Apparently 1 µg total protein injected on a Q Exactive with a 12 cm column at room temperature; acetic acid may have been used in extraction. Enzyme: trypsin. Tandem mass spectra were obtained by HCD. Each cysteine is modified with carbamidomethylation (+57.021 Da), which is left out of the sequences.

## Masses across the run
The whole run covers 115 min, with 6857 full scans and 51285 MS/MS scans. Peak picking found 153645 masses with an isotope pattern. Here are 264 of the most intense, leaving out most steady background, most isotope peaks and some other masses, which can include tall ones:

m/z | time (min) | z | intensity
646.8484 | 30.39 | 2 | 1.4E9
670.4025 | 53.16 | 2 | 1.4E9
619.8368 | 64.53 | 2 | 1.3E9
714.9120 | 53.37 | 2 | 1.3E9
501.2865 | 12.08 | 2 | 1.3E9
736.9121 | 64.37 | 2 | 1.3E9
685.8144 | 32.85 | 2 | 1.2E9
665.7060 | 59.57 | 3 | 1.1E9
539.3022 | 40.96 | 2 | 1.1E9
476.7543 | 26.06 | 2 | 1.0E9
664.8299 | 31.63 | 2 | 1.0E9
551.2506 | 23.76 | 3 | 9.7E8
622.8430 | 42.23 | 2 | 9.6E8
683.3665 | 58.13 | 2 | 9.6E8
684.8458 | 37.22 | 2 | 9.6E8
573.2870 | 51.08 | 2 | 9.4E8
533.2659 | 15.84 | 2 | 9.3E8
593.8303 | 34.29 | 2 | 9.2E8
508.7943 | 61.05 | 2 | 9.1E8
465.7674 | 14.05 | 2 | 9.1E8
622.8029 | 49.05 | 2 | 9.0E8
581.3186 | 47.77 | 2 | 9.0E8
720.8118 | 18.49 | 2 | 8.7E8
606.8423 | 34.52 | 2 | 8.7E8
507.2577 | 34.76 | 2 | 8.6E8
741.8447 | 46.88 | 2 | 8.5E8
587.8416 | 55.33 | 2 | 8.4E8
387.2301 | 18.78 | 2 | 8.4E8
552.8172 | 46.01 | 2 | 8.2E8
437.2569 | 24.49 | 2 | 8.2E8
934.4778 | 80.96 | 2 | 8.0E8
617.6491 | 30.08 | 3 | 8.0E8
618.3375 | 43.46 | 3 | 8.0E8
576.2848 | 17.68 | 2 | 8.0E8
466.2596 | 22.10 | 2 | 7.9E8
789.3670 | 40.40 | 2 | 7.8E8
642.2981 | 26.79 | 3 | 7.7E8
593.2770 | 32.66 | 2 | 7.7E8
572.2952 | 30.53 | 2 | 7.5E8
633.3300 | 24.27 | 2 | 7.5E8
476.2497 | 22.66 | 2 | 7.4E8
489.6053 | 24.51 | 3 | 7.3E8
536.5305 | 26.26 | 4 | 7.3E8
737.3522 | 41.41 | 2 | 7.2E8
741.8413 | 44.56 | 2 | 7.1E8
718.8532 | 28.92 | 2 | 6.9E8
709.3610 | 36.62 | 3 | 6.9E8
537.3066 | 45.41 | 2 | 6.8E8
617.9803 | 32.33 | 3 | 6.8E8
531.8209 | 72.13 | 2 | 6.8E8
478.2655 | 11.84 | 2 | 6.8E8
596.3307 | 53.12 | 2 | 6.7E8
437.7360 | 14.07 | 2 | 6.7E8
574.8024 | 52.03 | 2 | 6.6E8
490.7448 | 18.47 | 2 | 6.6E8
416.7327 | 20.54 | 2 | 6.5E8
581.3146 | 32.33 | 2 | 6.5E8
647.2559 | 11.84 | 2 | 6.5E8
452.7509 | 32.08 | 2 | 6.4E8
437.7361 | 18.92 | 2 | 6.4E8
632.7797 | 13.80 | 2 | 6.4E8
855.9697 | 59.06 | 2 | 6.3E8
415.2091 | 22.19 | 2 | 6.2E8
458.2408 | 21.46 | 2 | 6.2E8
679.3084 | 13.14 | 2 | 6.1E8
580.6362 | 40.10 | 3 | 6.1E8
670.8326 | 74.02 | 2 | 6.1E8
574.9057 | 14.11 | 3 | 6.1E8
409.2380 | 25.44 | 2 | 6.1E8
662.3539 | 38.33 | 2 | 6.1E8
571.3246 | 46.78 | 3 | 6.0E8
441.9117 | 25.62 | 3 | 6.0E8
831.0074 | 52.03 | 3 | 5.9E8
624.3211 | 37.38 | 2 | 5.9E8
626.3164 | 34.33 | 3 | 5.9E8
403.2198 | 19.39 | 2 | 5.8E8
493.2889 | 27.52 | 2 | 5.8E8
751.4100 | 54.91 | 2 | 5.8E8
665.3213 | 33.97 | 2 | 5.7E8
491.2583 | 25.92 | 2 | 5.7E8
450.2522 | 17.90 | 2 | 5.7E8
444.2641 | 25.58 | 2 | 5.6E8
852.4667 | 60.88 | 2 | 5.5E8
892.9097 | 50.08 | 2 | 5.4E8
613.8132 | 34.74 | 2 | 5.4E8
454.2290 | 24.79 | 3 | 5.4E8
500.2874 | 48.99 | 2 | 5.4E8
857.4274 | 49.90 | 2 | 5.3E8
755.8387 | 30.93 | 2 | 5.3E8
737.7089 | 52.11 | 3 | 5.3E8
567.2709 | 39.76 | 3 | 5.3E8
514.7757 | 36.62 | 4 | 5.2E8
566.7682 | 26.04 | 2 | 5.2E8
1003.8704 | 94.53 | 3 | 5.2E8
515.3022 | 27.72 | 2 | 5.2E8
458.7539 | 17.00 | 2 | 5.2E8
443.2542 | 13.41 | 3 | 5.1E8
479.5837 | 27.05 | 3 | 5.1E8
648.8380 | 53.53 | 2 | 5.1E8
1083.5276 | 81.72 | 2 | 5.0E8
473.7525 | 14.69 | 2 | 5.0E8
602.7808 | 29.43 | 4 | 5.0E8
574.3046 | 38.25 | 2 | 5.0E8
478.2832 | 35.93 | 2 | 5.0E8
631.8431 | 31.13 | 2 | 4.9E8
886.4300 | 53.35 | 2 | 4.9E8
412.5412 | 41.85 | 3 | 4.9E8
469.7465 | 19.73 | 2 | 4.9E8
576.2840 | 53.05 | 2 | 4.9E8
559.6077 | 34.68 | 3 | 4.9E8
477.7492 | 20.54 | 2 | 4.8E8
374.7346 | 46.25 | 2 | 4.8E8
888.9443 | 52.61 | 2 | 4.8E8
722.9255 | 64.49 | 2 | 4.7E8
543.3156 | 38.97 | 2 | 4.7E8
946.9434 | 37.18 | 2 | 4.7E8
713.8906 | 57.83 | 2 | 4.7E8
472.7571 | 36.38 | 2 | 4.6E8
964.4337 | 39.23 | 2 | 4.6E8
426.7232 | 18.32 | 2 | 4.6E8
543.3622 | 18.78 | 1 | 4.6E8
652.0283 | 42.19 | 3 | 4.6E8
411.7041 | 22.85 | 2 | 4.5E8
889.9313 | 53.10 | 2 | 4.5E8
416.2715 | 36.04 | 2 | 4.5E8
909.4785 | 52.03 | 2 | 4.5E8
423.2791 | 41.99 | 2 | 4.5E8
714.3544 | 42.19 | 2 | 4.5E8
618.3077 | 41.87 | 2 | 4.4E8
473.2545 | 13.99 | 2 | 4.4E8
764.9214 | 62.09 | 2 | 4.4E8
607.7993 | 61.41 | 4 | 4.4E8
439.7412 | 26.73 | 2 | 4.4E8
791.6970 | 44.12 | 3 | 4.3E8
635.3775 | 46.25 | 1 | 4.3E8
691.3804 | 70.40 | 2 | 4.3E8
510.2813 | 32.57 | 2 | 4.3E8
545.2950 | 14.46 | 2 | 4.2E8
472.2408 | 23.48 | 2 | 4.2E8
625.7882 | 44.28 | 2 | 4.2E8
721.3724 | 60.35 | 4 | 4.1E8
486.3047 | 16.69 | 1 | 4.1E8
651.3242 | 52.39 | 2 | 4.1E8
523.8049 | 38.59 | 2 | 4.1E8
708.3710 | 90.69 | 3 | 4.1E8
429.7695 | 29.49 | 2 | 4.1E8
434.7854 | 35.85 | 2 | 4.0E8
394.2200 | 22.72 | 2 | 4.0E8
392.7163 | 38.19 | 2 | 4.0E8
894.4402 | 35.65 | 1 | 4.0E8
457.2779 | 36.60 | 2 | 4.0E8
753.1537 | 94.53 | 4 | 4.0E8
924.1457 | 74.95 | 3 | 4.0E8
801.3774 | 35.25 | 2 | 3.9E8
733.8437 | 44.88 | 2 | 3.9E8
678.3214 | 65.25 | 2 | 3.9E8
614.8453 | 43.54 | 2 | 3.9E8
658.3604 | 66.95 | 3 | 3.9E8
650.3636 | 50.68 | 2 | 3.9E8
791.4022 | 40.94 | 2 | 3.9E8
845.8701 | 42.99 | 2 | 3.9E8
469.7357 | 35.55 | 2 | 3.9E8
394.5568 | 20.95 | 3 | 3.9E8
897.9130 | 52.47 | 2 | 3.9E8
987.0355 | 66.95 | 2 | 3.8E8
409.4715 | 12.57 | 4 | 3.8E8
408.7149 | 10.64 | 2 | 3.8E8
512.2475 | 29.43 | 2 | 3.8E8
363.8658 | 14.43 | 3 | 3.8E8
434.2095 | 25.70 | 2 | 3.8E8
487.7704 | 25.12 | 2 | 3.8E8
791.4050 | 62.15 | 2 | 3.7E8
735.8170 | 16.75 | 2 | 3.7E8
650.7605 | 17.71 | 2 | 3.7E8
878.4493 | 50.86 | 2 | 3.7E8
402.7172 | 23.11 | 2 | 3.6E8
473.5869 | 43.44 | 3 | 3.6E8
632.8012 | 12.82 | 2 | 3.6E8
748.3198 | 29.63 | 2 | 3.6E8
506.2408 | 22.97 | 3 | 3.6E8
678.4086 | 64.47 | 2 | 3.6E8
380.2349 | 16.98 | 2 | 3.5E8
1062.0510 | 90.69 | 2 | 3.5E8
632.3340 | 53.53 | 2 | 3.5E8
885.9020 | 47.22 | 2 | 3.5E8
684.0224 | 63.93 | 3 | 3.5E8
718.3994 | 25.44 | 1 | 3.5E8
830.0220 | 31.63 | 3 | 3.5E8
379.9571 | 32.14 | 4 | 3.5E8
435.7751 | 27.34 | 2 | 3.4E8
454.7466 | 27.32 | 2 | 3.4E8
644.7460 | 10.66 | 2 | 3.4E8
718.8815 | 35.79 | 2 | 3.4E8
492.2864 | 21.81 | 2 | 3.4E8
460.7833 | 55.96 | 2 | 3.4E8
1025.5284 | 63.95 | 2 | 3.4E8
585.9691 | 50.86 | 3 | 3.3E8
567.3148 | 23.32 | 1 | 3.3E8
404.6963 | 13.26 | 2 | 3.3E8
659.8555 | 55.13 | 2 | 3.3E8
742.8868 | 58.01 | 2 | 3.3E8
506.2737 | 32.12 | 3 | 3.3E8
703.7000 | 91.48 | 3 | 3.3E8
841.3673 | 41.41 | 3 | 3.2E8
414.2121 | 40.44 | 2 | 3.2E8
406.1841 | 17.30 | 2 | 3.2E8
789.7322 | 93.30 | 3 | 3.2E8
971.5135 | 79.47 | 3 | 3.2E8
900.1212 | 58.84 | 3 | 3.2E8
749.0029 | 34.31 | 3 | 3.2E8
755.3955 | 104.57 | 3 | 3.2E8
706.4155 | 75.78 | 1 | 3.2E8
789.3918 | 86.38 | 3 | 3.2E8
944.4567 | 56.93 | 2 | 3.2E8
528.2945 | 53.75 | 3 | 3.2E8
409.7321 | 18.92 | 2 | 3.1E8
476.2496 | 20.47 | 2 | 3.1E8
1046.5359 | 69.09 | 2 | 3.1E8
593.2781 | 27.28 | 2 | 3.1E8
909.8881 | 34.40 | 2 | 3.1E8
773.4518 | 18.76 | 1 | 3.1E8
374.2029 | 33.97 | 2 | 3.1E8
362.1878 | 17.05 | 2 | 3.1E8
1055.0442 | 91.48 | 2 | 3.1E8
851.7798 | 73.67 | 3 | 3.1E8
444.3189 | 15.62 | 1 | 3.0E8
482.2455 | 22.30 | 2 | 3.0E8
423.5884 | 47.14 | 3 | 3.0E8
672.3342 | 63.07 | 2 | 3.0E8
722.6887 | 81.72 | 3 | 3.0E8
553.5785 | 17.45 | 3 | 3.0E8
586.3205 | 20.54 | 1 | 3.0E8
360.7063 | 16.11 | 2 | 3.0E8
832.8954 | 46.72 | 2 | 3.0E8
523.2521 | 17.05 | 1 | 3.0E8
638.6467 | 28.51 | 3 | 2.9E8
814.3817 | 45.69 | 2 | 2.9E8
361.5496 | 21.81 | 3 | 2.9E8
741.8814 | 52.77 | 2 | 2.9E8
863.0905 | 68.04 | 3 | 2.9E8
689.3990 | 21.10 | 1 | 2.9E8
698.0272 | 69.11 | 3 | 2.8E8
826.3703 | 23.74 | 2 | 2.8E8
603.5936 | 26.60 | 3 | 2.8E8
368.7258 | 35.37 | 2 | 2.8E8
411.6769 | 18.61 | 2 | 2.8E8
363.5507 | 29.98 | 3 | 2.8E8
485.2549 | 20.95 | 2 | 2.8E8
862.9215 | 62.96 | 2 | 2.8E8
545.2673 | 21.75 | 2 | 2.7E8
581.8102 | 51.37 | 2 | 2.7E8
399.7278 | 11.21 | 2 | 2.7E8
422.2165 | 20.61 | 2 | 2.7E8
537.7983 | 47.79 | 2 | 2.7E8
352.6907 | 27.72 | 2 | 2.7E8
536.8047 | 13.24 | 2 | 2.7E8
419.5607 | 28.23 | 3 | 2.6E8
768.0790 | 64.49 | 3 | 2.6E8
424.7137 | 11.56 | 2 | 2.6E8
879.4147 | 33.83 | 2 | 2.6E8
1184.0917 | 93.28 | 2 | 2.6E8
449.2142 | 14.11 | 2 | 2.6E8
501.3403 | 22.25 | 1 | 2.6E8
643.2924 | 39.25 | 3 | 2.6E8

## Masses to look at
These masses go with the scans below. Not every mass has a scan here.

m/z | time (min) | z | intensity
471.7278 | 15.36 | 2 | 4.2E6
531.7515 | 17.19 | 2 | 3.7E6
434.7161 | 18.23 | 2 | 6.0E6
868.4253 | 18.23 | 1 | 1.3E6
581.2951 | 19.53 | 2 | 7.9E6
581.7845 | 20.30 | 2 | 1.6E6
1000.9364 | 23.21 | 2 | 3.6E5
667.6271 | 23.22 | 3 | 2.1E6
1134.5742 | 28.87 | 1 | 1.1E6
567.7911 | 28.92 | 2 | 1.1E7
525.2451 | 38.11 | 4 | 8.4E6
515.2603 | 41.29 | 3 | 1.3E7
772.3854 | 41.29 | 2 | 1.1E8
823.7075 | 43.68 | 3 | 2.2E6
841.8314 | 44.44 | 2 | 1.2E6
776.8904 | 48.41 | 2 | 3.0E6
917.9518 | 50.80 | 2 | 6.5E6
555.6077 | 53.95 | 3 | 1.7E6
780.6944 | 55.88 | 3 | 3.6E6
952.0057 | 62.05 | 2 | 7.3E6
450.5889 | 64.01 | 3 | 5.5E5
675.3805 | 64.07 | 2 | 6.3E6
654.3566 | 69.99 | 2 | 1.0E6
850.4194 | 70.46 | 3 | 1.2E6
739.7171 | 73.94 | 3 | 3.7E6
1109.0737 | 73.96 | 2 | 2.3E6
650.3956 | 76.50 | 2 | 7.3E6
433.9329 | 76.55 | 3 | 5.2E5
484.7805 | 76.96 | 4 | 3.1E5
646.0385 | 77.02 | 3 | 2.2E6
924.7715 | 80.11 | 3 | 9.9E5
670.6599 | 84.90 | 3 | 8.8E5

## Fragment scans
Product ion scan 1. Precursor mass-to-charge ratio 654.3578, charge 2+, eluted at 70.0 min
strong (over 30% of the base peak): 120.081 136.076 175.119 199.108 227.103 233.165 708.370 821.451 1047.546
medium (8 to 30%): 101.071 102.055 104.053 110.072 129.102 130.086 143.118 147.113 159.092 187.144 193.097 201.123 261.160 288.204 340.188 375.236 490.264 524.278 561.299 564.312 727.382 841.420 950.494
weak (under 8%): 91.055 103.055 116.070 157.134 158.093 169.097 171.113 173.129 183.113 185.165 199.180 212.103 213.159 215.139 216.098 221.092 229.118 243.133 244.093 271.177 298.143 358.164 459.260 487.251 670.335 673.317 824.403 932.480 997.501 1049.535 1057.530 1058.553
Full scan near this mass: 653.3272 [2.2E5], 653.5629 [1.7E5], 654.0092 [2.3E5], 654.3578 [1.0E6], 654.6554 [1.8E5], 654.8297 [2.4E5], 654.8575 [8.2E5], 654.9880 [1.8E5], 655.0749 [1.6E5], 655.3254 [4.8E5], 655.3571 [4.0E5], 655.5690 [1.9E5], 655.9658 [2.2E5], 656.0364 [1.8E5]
Proposed peptide: FLPEIFADSLR
Reliability: very high, 99%
Matched peaks: 120.081 imm(F); 227.103 internal PE; 708.370 y6+; 821.451 y7+; 199.108 internal PE-CO; 1047.546 y9+; 233.165 a2+; 175.119 y1+; 375.236 y3+; 561.299 y5+; 524.278 y9++; 950.494 y8+; 340.188 internal LPE; 288.204 y2+; 261.160 b2+; 201.123 internal SL; 102.055 imm(E); 490.264 y4+; 173.129 internal SL-CO; 215.139 internal EI-CO; 158.093 y1-NH3+; 183.113 internal SL-H2O; 271.177 y2-NH3+; 932.480 y8-H2O+; 243.133 internal EI; 673.317 internal PEIFAD; 487.251 b4+; 459.260 a4+

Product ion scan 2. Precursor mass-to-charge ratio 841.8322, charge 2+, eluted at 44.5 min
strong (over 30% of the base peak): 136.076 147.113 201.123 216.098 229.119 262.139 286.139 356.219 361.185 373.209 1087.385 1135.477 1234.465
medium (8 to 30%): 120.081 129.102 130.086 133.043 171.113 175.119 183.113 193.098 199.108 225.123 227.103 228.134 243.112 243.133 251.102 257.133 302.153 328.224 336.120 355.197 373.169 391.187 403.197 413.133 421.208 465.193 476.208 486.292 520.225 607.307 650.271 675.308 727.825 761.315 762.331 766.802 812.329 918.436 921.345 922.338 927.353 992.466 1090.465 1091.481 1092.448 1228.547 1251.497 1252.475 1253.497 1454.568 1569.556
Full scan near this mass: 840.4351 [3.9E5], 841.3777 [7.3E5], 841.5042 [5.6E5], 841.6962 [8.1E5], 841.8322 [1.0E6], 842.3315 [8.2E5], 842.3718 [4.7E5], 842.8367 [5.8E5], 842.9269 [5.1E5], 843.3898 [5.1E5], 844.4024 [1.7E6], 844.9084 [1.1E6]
Proposed peptide: LDGYFCDYEEEDK
Reliability: very high, 99%
Matched peaks: 136.076 imm(Y); 1234.465 y9+; 1087.385 y8+; 262.139 y2+; 286.139 b3+; 229.119 b2+; 201.123 a2+; 147.113 y1+; 120.081 imm(F); 927.353 y7+; 129.102 y1-H2O+; 520.225 y4+; 812.329 y6+; 336.120 internal DGY; 1454.568 y11+; 133.043 imm(C(cam)); 1569.556 y12+; 130.086 y1-NH3+; 391.187 y3+; 373.169 y3-H2O+

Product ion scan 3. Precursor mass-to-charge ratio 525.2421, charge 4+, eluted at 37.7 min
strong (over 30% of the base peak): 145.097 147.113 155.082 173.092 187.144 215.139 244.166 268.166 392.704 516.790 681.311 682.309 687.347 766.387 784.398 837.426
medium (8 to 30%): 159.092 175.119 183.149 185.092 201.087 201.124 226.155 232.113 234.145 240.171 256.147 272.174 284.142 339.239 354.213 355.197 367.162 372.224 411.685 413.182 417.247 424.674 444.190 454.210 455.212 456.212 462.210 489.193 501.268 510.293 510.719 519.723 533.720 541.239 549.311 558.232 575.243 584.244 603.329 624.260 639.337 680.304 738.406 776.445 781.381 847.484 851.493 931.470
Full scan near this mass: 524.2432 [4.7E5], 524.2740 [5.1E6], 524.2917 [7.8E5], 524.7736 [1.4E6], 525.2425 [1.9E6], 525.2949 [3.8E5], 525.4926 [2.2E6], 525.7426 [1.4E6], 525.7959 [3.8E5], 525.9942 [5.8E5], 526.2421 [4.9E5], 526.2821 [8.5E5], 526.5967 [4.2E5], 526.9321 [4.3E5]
Proposed peptide: TAENGHFGHSEFPWEQPK
Reliability: very high, 99%
Matched peaks: 244.166 y2+; 784.398 y6+; 155.082 b2-H2O+; 145.097 a2+; 173.092 b2+; 392.704 y6++; 687.347 y5+; 766.387 y6-H2O+; 147.113 y1+; 159.092 imm(W); 501.268 y4+; 541.239 internal PWEQ; 413.182 internal PWE; 355.197 y3-NH3+; 584.244 b11++; 354.213 y3-H2O+; 931.470 y7+; 519.723 b10++; 226.155 y2-H2O+; 575.243 b11-H2O++; 510.719 b10-H2O++; 372.224 y3+; 444.190 internal WEQ

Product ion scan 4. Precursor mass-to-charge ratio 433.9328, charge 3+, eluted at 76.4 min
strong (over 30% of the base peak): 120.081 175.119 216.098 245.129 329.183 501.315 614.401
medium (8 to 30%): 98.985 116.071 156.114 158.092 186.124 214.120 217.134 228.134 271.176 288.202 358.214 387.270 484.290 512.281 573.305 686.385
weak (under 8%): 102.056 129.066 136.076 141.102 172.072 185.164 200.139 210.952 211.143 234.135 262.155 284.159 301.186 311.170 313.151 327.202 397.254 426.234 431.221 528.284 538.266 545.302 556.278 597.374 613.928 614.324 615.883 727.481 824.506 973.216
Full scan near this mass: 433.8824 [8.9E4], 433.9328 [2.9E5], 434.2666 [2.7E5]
Proposed peptide: TNIPFLLNVLR
Reliability: very high, 99%
Matched peaks: 501.315 y4+; 216.098 b2+; 175.119 y1+; 614.401 y5+; 120.081 imm(F); 245.129 internal PF; 329.183 b3+; 288.202 y2+; 387.270 y3+; 217.134 internal PF-CO; 358.214 internal IPF; 271.176 y2-NH3+; 186.124 internal NV-CO; 484.290 y4-NH3+; 573.305 b5+; 214.120 internal NV; 228.134 internal NI; 686.385 b6+; 158.092 y1-NH3+; 556.278 b5-NH3+; 426.234 b4+; 597.374 y5-NH3+; 727.481 y6+; 211.143 internal IP; 311.170 b3-H2O+; 301.186 a3+; 327.202 internal LNV; 200.139 internal NI-CO

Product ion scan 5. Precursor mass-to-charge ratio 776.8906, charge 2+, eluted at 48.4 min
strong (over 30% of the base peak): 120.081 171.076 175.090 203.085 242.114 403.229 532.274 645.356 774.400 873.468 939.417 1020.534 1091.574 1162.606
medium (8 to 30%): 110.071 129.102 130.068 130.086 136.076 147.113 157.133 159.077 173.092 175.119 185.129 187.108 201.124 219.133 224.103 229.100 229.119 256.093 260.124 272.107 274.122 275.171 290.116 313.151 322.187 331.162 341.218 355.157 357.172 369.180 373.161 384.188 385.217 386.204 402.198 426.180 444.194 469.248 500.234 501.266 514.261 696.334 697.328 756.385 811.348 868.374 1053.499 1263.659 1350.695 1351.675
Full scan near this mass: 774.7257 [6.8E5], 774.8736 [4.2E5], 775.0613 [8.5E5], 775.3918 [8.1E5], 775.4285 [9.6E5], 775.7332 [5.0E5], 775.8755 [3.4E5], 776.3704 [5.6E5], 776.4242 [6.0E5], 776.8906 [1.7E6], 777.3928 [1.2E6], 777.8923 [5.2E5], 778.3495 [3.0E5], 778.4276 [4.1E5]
Proposed peptide: MASTAAFVELEQGAK
Reliability: very high, 99%
Matched peaks: 1020.534 y9+; 1091.574 y10+; 873.468 y8+; 774.400 y7+; 203.085 b2+; 175.090 a2+; 645.356 y6+; 242.114 internal AST-H2O; 403.229 y4+; 532.274 y5+; 1162.606 y11+; 120.081 imm(F); 386.204 y4-NH3+; 1350.695 y13+; 331.162 internal ASTA; 1263.659 y12+; 275.171 y3+; 272.107 b3-H2O+; 129.102 y1-H2O+; 290.116 b3+; 147.113 y1+; 260.124 internal AST; 500.234 internal ELEQ; 201.124 y2-NH3+; 444.194 b5-H2O+; 514.261 y5-H2O+; 229.119 internal VE; 173.092 internal TA; 159.077 internal AS; 756.385 y7-H2O+; 385.217 y4-H2O+; 130.086 y1-NH3+

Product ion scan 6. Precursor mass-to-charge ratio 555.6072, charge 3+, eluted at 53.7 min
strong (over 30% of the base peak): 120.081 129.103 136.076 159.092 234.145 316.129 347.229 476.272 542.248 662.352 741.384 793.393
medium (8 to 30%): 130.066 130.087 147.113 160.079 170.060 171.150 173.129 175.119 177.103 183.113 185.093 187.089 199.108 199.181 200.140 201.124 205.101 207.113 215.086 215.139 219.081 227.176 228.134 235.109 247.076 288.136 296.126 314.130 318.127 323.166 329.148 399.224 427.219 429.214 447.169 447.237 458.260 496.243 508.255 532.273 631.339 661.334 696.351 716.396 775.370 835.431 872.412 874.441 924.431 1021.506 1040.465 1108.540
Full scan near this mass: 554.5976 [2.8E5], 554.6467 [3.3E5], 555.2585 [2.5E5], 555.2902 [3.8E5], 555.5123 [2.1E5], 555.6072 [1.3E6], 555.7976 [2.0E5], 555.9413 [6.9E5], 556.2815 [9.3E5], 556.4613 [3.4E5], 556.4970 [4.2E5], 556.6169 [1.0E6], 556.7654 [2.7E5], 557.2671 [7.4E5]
Proposed peptide: AKPSEIDMMWELSK
Reliability: very high, 99%
Matched peaks: 129.103 y1-H2O+; 662.352 y5+; 542.248 internal PSEID; 159.092 imm(W); 234.145 y2+; 793.393 y6+; 347.229 y3+; 741.384 b7+; 476.272 y4+; 147.113 y1+; 200.140 b2+; 872.412 b8+; 496.243 b5-NH3+; 427.219 internal PSEI; 130.087 y1-NH3+; 458.260 y4-H2O+; 924.431 y7+; 323.166 y5-NH3++; 447.169 internal MWE; 183.113 b2-NH3+; 429.214 internal WEL
Probably mixed in: MTVVQSFVNDVHYK/3 at m/z 556.28, with 447.237 y3+; 661.334 y5+; 775.370 y6+; 874.441 y7+; 1021.506 y8+; 1108.540 y9+

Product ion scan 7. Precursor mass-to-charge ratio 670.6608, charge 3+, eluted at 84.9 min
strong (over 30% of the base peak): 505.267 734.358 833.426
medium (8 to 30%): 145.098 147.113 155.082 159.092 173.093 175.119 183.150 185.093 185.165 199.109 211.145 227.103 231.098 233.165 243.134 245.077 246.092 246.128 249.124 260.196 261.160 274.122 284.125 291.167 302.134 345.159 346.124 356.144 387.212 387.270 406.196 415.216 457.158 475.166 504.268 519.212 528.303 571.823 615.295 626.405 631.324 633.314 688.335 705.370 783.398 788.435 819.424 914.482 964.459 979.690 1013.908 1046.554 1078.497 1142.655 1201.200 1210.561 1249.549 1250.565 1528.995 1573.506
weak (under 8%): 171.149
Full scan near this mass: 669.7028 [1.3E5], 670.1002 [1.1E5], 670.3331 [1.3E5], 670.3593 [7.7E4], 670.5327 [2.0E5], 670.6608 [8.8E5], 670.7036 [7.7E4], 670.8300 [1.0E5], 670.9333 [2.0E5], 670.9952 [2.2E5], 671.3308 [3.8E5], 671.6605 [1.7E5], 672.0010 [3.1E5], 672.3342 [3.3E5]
Proposed peptide: ATEILCLMNMVTEDELK
Reliability: very high, 99%
Matched peaks: 734.358 y6+; 833.426 y7+; 504.268 y4+; 284.125 b3-H2O+; 415.216 b4+; 147.113 y1+; 1078.497 y9+; 475.166 internal TEDE; 155.082 b2-H2O+; 302.134 b3+; 260.196 y2+; 783.398 b7-H2O+; 688.335 b6+; 633.314 y5+; 173.093 b2+; 345.159 internal NMV; 528.303 b5+; 346.124 internal TED; 615.295 y5-H2O+; 964.459 y8+; 145.098 a2+

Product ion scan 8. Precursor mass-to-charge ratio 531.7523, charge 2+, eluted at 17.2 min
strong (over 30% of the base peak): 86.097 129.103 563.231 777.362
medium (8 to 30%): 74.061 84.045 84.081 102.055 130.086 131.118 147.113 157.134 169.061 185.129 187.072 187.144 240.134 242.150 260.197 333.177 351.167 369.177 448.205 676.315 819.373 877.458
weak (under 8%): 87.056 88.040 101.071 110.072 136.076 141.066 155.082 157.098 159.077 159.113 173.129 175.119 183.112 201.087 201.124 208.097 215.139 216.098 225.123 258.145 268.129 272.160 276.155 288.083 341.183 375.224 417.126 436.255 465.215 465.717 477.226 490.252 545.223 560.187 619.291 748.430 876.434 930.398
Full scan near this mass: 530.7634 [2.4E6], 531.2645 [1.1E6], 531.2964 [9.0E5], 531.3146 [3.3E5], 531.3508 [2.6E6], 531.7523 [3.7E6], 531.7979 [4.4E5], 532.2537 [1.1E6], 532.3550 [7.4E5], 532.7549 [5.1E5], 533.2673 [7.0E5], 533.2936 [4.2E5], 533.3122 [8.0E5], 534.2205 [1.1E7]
Proposed peptide: EGVTIDDGEK
Reliability: very high, 99%
Matched peaks: 86.097 imm(L/I); 563.231 y5+; 777.362 y7+; 129.103 y1-H2O+; 187.072 b2+; 676.315 y6+; 147.113 y1+; 333.177 y3+; 102.055 a1+; 187.144 internal TI-CO; 369.177 b4-H2O+; 84.081 imm(K-NH3); 130.086 y1-NH3+; 84.045 imm(E-H2O); 448.205 y4+; 169.061 b2-H2O+; 74.061 imm(T); 173.129 internal VT-CO; 268.129 b3-H2O+; 215.139 internal TI; 258.145 a3+; 201.124 internal VT; 159.077 a2+; 288.083 internal DDG; 157.098 internal GV; 88.040 imm(D); 876.434 y8+; 183.112 internal VT-H2O; 417.126 internal DDGE; 545.223 y5-H2O+; 276.155 y2+

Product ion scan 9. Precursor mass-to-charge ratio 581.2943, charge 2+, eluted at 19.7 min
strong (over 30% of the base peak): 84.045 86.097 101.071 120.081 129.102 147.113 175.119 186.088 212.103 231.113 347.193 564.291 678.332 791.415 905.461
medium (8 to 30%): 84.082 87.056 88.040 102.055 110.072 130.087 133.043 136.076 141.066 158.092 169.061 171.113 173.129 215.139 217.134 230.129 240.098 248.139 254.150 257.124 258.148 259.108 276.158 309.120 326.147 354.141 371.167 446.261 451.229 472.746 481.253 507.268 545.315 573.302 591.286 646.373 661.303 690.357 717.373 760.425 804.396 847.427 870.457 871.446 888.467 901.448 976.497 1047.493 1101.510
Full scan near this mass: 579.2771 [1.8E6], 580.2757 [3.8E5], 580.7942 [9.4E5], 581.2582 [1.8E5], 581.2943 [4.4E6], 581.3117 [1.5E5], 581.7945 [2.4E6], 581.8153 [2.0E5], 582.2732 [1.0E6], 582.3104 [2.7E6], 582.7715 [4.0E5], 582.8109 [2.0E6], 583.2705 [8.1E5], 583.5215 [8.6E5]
Proposed peptide: ANANLNGGFQR
Reliability: very high, 99%
Matched peaks: 86.097 imm(L/I); 186.088 b2+; 678.332 y6+; 564.291 y5+; 120.081 imm(F); 101.071 imm(Q); 84.045 imm(Q-NH3); 791.415 y7+; 175.119 y1+; 905.461 y8+; 169.061 b2-NH3+; 257.124 b3+; 976.497 y9+; 158.092 a2+; 354.141 b4-NH3+; 661.303 y6-NH3+; 87.056 imm(N); 240.098 b3-NH3+; 507.268 y4+; 371.167 b4+

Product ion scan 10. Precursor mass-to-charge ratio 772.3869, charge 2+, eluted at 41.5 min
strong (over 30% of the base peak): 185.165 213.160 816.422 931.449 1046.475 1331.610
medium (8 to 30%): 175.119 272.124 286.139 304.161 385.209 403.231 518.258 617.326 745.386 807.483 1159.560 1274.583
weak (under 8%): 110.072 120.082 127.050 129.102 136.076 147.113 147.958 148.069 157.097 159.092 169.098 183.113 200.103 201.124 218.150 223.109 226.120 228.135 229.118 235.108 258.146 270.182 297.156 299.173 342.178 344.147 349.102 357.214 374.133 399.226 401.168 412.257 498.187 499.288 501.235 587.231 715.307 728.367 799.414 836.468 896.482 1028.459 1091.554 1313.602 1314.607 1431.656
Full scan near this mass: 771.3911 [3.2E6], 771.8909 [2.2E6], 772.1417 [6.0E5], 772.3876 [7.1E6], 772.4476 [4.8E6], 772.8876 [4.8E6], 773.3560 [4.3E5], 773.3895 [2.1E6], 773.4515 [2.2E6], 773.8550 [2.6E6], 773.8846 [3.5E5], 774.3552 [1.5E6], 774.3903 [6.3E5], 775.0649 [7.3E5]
Proposed peptide: LVGDLDDAQVDVER
Reliability: very high, 99%
Matched peaks: 185.165 a2+; 1331.610 y12+; 1046.475 y9+; 816.422 y7+; 213.160 b2+; 931.449 y8+; 403.231 y3+; 175.119 y1+; 1159.560 y10+; 518.258 y4+; 617.326 y5+; 745.386 y6+; 272.124 internal VGD; 385.209 b4+; 1274.583 y11+; 286.139 internal GDL; 304.161 y2+; 270.182 b3+; 201.124 internal DL-CO; 129.102 internal VG-CO; 357.214 a4+; 229.118 internal DL; 401.168 internal GDLD; 157.097 internal VG; 1314.607 y12-H2O+ isotope; 344.147 internal DLD; 299.173 internal AQV; 228.135 internal QV; 1313.602 y12-H2O+; 501.235 y4-NH3+; 1028.459 y9-H2O+; 200.103 internal AQ

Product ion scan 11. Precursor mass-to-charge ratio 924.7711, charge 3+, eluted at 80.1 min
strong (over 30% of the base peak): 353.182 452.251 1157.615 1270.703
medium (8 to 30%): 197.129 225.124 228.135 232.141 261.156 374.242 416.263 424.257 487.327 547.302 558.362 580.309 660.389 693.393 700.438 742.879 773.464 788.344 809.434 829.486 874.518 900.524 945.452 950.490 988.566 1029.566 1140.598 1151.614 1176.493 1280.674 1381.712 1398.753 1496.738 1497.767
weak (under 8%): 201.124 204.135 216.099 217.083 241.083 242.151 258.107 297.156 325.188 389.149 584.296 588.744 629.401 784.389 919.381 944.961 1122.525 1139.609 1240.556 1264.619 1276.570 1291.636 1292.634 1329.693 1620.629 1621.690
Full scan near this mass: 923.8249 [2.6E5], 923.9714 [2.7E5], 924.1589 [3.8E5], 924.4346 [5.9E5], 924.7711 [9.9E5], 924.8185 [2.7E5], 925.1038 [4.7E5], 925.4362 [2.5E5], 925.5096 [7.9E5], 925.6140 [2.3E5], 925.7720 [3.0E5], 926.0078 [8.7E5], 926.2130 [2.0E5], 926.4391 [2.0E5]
Proposed peptide: KNEETGEMQEVSEEYNTILMAIGR picked at isotope +1
Reliability: very high, 99%
Matched peaks: 660.389 y6+; 988.566 y9+; 547.302 y5+; 874.518 y8+; 773.464 y7+; 788.344 b7+; 1151.614 y10+; 1176.493 b10+; 232.141 y2+; 416.263 y4+; 1496.738 y13+; 1280.674 y11+; 242.151 internal AIG; 919.381 b8+; 588.744 b10++; 389.149 internal EMQ

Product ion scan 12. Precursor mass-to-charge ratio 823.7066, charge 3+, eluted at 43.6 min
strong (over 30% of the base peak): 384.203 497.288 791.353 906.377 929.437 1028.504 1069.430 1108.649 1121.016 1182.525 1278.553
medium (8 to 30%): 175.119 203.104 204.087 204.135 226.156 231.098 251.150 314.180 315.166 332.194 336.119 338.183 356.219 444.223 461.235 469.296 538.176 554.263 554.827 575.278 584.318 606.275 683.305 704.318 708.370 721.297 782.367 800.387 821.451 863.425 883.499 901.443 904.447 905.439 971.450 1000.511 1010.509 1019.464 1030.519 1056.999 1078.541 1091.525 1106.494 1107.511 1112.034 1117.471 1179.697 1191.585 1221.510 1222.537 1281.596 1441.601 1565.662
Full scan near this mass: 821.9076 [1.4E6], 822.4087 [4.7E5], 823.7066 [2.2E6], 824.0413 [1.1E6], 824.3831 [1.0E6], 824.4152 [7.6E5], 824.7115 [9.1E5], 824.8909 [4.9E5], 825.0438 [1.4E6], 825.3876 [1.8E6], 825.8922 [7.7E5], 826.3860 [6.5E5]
Proposed peptide: FVHISTDEVYGDSDLSENEQGK
Reliability: very high, 99%
Matched peaks: 929.437 b8+; 791.353 y7+; 1028.504 b9+; 384.203 b3+; 497.288 b4+; 1278.553 y12+; 904.447 y8+; 575.278 y5+; 704.318 y6+; 204.135 y2+; 1019.464 y9+; 332.194 y3+; 800.387 b7+; 1106.494 y10+; 1010.509 b9-H2O+; 1191.585 b10+; 1000.511 a9+; 251.150 internal HI; 315.166 y3-NH3+; 336.119 internal YGD; 584.318 b5+; 461.235 y4+; 314.180 y3-H2O+; 1221.510 y11+; 1441.601 y13+; 338.183 internal HIS; 1565.662 b14+; 901.443 a8+; 721.297 y13++
Probably mixed in: LGPVVIYGQDAECAR/2 at m/z 824.41, with 175.119 y1+; 906.377 y8+; 1069.430 y9+; 1182.525 y10+; 1281.596 y11+

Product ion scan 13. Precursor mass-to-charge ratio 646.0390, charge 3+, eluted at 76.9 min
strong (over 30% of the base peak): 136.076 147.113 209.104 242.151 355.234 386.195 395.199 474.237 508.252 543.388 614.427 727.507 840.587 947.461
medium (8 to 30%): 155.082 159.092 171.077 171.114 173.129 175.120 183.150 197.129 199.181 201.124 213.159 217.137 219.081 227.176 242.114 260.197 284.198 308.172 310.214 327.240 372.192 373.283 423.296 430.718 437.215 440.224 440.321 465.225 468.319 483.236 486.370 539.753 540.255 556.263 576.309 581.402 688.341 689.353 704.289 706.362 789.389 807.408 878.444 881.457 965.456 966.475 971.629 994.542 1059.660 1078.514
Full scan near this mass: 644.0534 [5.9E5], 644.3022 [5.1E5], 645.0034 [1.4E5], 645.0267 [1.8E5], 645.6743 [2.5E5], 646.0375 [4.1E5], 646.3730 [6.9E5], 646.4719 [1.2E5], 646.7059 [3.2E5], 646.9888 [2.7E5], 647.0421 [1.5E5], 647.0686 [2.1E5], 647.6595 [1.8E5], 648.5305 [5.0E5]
Proposed peptide: AHVEAPTTASMLLAGLLLK
Reliability: very high, 99%
Matched peaks: 508.252 b5+; 727.507 y7+; 614.427 y6+; 947.461 b10-H2O+; 543.388 y5+; 209.104 b2+; 840.587 y8+; 147.113 y1+; 355.234 internal LLAG; 395.199 b8-H2O++; 242.151 internal LAG; 474.237 b10-H2O++; 965.456 b10+; 260.197 y2+; 437.215 b4+; 308.172 b3+; 430.718 b9-H2O++; 789.389 b8-H2O+; 199.181 internal LL-CO; 971.629 y9+; 483.236 b10++; 284.198 internal GLL; 807.408 b8+; 688.341 b7-H2O+; 486.370 y4+; 878.444 b9+; 706.362 b7+; 373.283 y3+; 1078.514 b11-H2O+; 540.255 b11-H2O++ isotope; 171.114 internal GL; 219.081 internal SM; 227.176 internal LL; 539.753 b11-H2O++

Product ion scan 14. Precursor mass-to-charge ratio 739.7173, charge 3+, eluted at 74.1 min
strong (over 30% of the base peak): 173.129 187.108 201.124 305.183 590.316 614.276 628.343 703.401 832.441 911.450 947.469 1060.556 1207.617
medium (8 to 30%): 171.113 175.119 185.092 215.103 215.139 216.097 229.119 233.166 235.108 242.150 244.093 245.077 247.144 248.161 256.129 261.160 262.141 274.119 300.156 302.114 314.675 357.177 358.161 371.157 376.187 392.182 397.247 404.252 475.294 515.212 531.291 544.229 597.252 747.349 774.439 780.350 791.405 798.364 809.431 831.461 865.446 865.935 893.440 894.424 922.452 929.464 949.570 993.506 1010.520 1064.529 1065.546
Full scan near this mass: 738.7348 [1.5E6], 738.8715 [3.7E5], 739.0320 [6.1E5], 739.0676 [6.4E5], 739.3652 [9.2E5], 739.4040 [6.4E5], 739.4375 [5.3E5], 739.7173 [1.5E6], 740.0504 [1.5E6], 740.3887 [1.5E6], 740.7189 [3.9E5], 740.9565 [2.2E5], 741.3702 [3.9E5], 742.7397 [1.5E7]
Proposed peptide: VAEENAPSIVFIDEIDAVGTK
Reliability: very high, 99%
Matched peaks: 947.469 y9+; 305.183 y3+; 201.124 internal SI; 590.316 y6+; 1060.556 y10+; 832.441 y8+; 614.276 b6+; 911.450 b9+; 1207.617 y11+; 173.129 internal SI-CO; 703.401 y7+; 233.166 internal FI-CO; 229.119 internal ID; 404.252 y4+; 894.424 b9-NH3+; 893.440 b9-H2O+; 358.161 internal IDE; 597.252 b6-NH3+; 171.113 b2+; 798.364 b8+; 1010.520 b10+; 780.350 b8-H2O+; 245.077 internal DE; 216.097 internal EN-CO; 376.187 internal FID; 244.093 internal EN; 929.464 y9-H2O+; 300.156 b3+; 261.160 internal FI; 247.144 internal VF; 185.092 internal PS; 248.161 y2+; 256.129 internal APS; 397.247 internal PSIV

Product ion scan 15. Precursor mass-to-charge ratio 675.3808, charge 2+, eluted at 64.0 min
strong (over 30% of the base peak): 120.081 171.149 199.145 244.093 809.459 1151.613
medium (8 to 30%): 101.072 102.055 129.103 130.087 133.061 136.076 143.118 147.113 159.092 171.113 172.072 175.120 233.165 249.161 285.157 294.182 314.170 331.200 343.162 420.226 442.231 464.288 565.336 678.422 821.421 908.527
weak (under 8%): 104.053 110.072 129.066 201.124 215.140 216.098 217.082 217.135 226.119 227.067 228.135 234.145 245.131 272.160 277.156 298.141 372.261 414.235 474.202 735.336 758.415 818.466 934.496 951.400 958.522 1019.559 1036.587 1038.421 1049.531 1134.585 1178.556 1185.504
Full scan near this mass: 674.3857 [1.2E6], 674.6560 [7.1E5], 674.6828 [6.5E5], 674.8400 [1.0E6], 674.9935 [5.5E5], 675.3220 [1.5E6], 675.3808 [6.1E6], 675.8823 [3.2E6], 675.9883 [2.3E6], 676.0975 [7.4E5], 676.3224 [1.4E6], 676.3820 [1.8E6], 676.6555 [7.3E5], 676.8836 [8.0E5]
Proposed peptide: VVDQVMLTGLFK
Reliability: very high, 99%
Matched peaks: 171.149 a2+; 120.081 imm(F); 199.145 b2+; 809.459 y7+; 244.093 internal DQ; 1151.613 y10+; 343.162 internal VDQ; 908.527 y8+; 294.182 y2+; 101.072 imm(Q); 143.118 internal GL-CO; 565.336 y5+; 464.288 y4+; 678.422 y6+; 171.113 internal GL; 129.103 y1-H2O+; 147.113 y1+; 442.231 b4+; 314.170 b3+; 331.200 y6-NH3++; 130.087 y1-NH3+; 272.160 internal LTG; 104.053 imm(M); 277.156 y2-NH3+; 1019.559 y9-NH3+; 1036.587 y9+; 216.098 internal DQ-CO; 217.135 internal ML-CO; 474.202 internal DQVM; 228.135 internal QV; 215.140 internal LT; 1134.585 y10-NH3+; 245.131 internal ML; 414.235 a4+

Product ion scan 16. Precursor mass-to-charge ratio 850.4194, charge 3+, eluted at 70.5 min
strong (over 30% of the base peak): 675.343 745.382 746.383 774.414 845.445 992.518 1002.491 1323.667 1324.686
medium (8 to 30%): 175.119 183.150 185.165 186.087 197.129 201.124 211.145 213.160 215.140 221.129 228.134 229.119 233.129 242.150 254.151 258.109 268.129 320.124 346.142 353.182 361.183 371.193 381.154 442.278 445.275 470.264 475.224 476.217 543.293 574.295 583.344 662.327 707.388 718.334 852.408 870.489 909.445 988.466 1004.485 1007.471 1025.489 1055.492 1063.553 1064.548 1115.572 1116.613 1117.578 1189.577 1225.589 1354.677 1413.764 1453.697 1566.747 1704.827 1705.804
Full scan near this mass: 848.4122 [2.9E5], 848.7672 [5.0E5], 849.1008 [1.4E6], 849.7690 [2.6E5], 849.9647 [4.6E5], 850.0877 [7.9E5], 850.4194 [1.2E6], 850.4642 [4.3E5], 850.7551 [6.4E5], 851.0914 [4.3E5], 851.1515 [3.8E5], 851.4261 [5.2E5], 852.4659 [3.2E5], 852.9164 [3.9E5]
Proposed peptide: AVGFDLEIHNEPYAFAVTVNGER picked at isotope +1
Reliability: high, 90%
Matched peaks: 675.343 y6+; 774.414 y7+; 992.518 y9+; 845.445 b8+; 1323.667 y12+; 1064.548 y10+ isotope; 175.119 y1+; 1063.553 y10+; 1225.589 b11+; 574.295 y5+; 361.183 y3+; 852.408 b15++; 1566.747 y14+; 1189.577 y21++; 228.134 b3+; 475.224 y4+; 381.154 internal HNE; 320.124 internal GFD

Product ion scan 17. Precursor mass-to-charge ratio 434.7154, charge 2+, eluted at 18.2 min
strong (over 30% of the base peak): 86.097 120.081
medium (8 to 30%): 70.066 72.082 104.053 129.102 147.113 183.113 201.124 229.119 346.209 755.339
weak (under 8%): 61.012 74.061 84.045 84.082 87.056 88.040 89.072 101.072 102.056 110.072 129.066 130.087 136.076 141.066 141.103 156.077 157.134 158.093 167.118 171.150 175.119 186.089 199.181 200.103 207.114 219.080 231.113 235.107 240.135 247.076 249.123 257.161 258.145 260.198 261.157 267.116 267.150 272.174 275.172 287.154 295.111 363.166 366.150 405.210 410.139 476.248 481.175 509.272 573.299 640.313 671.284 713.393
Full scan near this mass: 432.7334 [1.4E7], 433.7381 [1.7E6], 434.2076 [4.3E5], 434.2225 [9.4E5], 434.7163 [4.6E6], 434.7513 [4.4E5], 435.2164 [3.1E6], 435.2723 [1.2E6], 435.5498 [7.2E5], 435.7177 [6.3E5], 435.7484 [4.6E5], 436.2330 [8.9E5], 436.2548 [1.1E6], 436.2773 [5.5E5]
Proposed peptide: LDMYAQK
Reliability: very high, 99%
Matched peaks: 86.097 imm(L/I); 201.124 a2+; 104.053 imm(M); 129.102 y1-H2O+; 346.209 y3+; 229.119 b2+; 755.339 y6+; 147.113 y1+; 640.313 y5+; 258.145 y2-NH3+; 275.172 y2+; 509.272 y4+; 84.082 imm(K-NH3); 136.076 imm(Y); 84.045 imm(Q-NH3); 101.072 imm(Q); 130.087 y1-NH3+; 257.161 y2-H2O+; 267.116 internal MY-CO; 247.076 internal DM; 295.111 internal MY; 410.139 internal DMY; 200.103 internal AQ; 207.114 internal YA-CO; 235.107 internal YA; 481.175 internal DMYA; 366.150 internal MYA; 219.080 internal DM-CO; 88.040 imm(D); 363.166 internal YAQ

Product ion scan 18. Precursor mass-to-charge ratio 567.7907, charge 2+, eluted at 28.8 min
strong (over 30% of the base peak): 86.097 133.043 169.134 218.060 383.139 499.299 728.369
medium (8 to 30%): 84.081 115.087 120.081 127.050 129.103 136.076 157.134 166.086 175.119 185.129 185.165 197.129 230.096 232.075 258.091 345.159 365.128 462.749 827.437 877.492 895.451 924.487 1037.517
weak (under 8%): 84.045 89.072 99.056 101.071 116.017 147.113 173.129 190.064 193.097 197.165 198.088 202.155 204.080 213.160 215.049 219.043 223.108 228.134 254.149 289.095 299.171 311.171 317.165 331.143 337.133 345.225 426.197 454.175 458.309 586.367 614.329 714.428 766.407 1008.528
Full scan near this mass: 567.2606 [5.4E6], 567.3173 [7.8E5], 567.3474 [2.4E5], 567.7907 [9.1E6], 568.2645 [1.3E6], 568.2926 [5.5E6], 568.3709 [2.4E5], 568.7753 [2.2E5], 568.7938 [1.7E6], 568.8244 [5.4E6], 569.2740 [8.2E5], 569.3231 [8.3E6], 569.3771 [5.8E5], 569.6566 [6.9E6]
Proposed peptide: PCYQQLAVR
Reliability: high, 95%
Matched peaks: 133.043 imm(C(cam)); 86.097 imm(L/I); 175.119 y1+; 877.492 y7+; 1037.517 y8+; 136.076 imm(Y); 258.091 b2+; 230.096 a2+; 714.428 y6+; 586.367 y5+; 101.071 imm(Q); 458.309 y4+; 345.225 y3+; 84.045 imm(Q-NH3)

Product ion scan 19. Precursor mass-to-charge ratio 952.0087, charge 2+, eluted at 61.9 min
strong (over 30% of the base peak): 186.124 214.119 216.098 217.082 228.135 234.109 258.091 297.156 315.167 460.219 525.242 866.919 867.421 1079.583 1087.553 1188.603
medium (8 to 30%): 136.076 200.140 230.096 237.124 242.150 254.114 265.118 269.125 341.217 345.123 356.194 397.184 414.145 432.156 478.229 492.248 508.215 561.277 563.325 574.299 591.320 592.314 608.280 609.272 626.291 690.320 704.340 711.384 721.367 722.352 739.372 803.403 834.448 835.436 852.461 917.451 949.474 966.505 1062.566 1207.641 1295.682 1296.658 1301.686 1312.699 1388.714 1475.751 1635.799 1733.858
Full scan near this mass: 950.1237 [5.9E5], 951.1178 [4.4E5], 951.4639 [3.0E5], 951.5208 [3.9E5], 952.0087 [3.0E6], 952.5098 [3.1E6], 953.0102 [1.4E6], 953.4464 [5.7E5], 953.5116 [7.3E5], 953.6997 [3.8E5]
Proposed peptide: NVTYLPGNQQTLLNLQS
Reliability: high, 90%
Matched peaks: 297.156 b3-H2O+; 460.219 b4-H2O+; 214.119 b2+; 216.098 y2-H2O+; 186.124 a2+; 217.082 y2-NH3+; 525.242 internal PGNQQ; 234.109 y2+; 315.167 b3+; 591.320 b5+; 1312.699 y12+; 478.229 b4+; 397.184 internal PGNQ; 626.291 internal PGNQQT; 136.076 imm(Y); 341.217 internal LLN; 356.194 internal NLQ; 269.125 internal PGN

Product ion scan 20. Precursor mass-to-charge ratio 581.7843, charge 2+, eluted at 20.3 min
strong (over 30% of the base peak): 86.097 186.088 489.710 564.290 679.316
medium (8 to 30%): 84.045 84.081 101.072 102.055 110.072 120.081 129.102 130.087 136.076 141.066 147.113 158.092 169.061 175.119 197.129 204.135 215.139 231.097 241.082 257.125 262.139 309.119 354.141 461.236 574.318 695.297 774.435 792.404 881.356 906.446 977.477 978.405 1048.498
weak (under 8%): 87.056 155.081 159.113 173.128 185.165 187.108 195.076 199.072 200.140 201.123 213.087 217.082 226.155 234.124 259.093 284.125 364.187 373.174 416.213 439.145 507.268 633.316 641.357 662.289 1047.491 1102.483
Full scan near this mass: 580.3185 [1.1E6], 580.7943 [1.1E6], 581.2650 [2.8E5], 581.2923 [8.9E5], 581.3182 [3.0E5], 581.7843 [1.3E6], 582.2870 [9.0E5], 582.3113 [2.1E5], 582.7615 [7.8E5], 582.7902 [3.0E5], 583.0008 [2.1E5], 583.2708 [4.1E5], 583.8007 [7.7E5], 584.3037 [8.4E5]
Against scan 9, this peptide measures about 0.98 Da heavier. Recurring here: that scan's b2+, b3+, y1+, y4+ and y5+. Moved by the same mass: that scan's y6+ to 679.316, y7+ to 792.404, y8+ to 906.446, y9+ to 977.477.
Proposed peptide: ANANLN(deam)GGFQR
Reliability: very high, 99%
Matched peaks: 86.097 imm(L/I); 679.316 y6+; 186.088 b2+; 564.290 y5+; 84.045 imm(Q-NH3); 175.119 y1+; 792.404 y7+; 169.061 b2-NH3+; 120.081 imm(F); 906.446 y8+; 158.092 a2+; 354.141 b4-NH3+; 977.477 y9+; 257.125 b3+; 101.072 imm(Q); 87.056 imm(N); 662.289 y6-NH3+; 507.268 y4+

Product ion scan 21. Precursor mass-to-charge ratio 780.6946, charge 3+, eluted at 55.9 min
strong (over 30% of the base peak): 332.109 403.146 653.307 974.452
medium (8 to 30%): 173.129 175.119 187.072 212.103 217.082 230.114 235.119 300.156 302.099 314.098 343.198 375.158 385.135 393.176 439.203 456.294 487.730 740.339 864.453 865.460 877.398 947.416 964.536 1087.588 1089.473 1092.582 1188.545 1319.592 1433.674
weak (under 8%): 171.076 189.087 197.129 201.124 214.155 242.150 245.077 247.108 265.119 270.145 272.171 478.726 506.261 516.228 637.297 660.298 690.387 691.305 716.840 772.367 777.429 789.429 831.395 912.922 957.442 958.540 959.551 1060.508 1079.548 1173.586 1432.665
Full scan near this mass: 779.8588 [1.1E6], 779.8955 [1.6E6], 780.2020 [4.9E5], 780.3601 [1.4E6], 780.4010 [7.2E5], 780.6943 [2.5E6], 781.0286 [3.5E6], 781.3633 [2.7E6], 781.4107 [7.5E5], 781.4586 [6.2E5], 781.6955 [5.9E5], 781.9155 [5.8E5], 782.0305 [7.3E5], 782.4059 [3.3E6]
Proposed peptide: TDDALYTQIMVDPHSPSMYR
Reliability: very high, 99%
Matched peaks: 974.452 y8+; 332.109 b3+; 403.146 b4+; 653.307 y5+; 740.339 y6+; 487.730 y8++; 1319.592 y11+; 1089.473 y9+; 217.082 b2+; 230.114 internal TQ; 235.119 internal PH; 343.198 internal TQI; 302.099 internal DDA; 1188.545 y10+; 314.098 b3-H2O+; 175.119 y1+; 439.203 y7++; 393.176 internal YTQ; 212.103 internal TQ-H2O; 385.135 b4-H2O+; 877.398 y7+; 300.156 internal DAL; 187.072 internal DA; 1433.674 y12+ isotope; 516.228 b5+; 189.087 a2+; 660.298 y11++; 1432.665 y12+; 506.261 internal LYTQ; 831.395 y14++; 912.922 y15++; 716.840 y12++; 478.726 y8-H2O++; 247.108 internal YT-H2O; 214.155 internal QI-CO; 265.119 internal YT; 242.150 internal QI

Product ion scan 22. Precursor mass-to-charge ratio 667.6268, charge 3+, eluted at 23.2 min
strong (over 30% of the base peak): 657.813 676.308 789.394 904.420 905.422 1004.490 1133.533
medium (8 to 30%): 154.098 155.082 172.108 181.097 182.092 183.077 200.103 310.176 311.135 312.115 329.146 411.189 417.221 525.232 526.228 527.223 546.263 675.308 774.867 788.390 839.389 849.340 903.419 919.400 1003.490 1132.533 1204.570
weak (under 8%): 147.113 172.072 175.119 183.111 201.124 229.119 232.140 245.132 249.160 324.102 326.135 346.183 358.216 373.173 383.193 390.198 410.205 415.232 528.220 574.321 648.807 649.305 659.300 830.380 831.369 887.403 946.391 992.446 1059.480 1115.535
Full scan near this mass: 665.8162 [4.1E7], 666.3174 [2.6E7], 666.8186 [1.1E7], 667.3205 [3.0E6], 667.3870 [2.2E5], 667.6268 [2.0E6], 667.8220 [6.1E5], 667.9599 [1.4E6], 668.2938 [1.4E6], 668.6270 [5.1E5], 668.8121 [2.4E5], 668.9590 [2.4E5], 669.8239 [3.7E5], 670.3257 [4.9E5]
Proposed peptide: YCECNRPGMSTAALNEK
Reliability: high, 90%
Matched peaks: 839.389 y15++; 1003.490 y10-H2O+; 417.221 y8++; 919.400 y16++; 774.867 y14++; 324.102 b2+; 390.198 y3+; 147.113 y1+; 830.380 y15-H2O++; 574.321 y5+; 373.173 y3-NH3+

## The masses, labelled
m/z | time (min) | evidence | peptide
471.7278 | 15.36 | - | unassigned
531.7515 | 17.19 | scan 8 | EGVTIDDGEK
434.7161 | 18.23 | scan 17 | LDMYAQK
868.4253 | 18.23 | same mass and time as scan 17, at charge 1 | LDMYAQK
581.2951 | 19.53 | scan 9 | ANANLNGGFQR
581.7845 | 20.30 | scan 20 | ANANLN(deam)GGFQR
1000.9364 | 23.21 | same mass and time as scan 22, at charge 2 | YCECNRPGMSTAALNEK
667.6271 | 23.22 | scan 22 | YCECNRPGMSTAALNEK
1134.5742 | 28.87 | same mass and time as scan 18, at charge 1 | PCYQQLAVR
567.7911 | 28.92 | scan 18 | PCYQQLAVR
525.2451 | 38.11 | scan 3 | TAENGHFGHSEFPWEQPK
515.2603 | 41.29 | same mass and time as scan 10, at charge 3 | LVGDLDDAQVDVER
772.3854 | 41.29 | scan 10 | LVGDLDDAQVDVER
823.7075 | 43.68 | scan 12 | FVHISTDEVYGDSDLSENEQGK
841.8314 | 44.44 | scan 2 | LDGYFCDYEEEDK
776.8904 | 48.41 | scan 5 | MASTAAFVELEQGAK
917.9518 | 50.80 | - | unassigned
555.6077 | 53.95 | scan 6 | AKPSEIDMMWELSK
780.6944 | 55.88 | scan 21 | TDDALYTQIMVDPHSPSMYR
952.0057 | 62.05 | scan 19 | NVTYLPGNQQTLLNLQS
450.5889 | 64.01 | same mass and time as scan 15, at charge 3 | VVDQVMLTGLFK
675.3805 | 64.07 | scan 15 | VVDQVMLTGLFK
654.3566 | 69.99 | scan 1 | FLPEIFADSLR
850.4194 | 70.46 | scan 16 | AVGFDLEIHNEPYAFAVTVNGER picked at isotope +1
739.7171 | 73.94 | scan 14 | VAEENAPSIVFIDEIDAVGTK
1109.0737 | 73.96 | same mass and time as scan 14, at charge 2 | VAEENAPSIVFIDEIDAVGTK
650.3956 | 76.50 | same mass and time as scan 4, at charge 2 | TNIPFLLNVLR
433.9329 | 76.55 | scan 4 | TNIPFLLNVLR
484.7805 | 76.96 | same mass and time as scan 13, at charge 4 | AHVEAPTTASMLLAGLLLK
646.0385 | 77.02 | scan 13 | AHVEAPTTASMLLAGLLLK
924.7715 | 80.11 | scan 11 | KNEETGEMQEVSEEYNTILMAIGR picked at isotope +1
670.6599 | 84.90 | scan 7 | ATEILCLMNMVTEDELK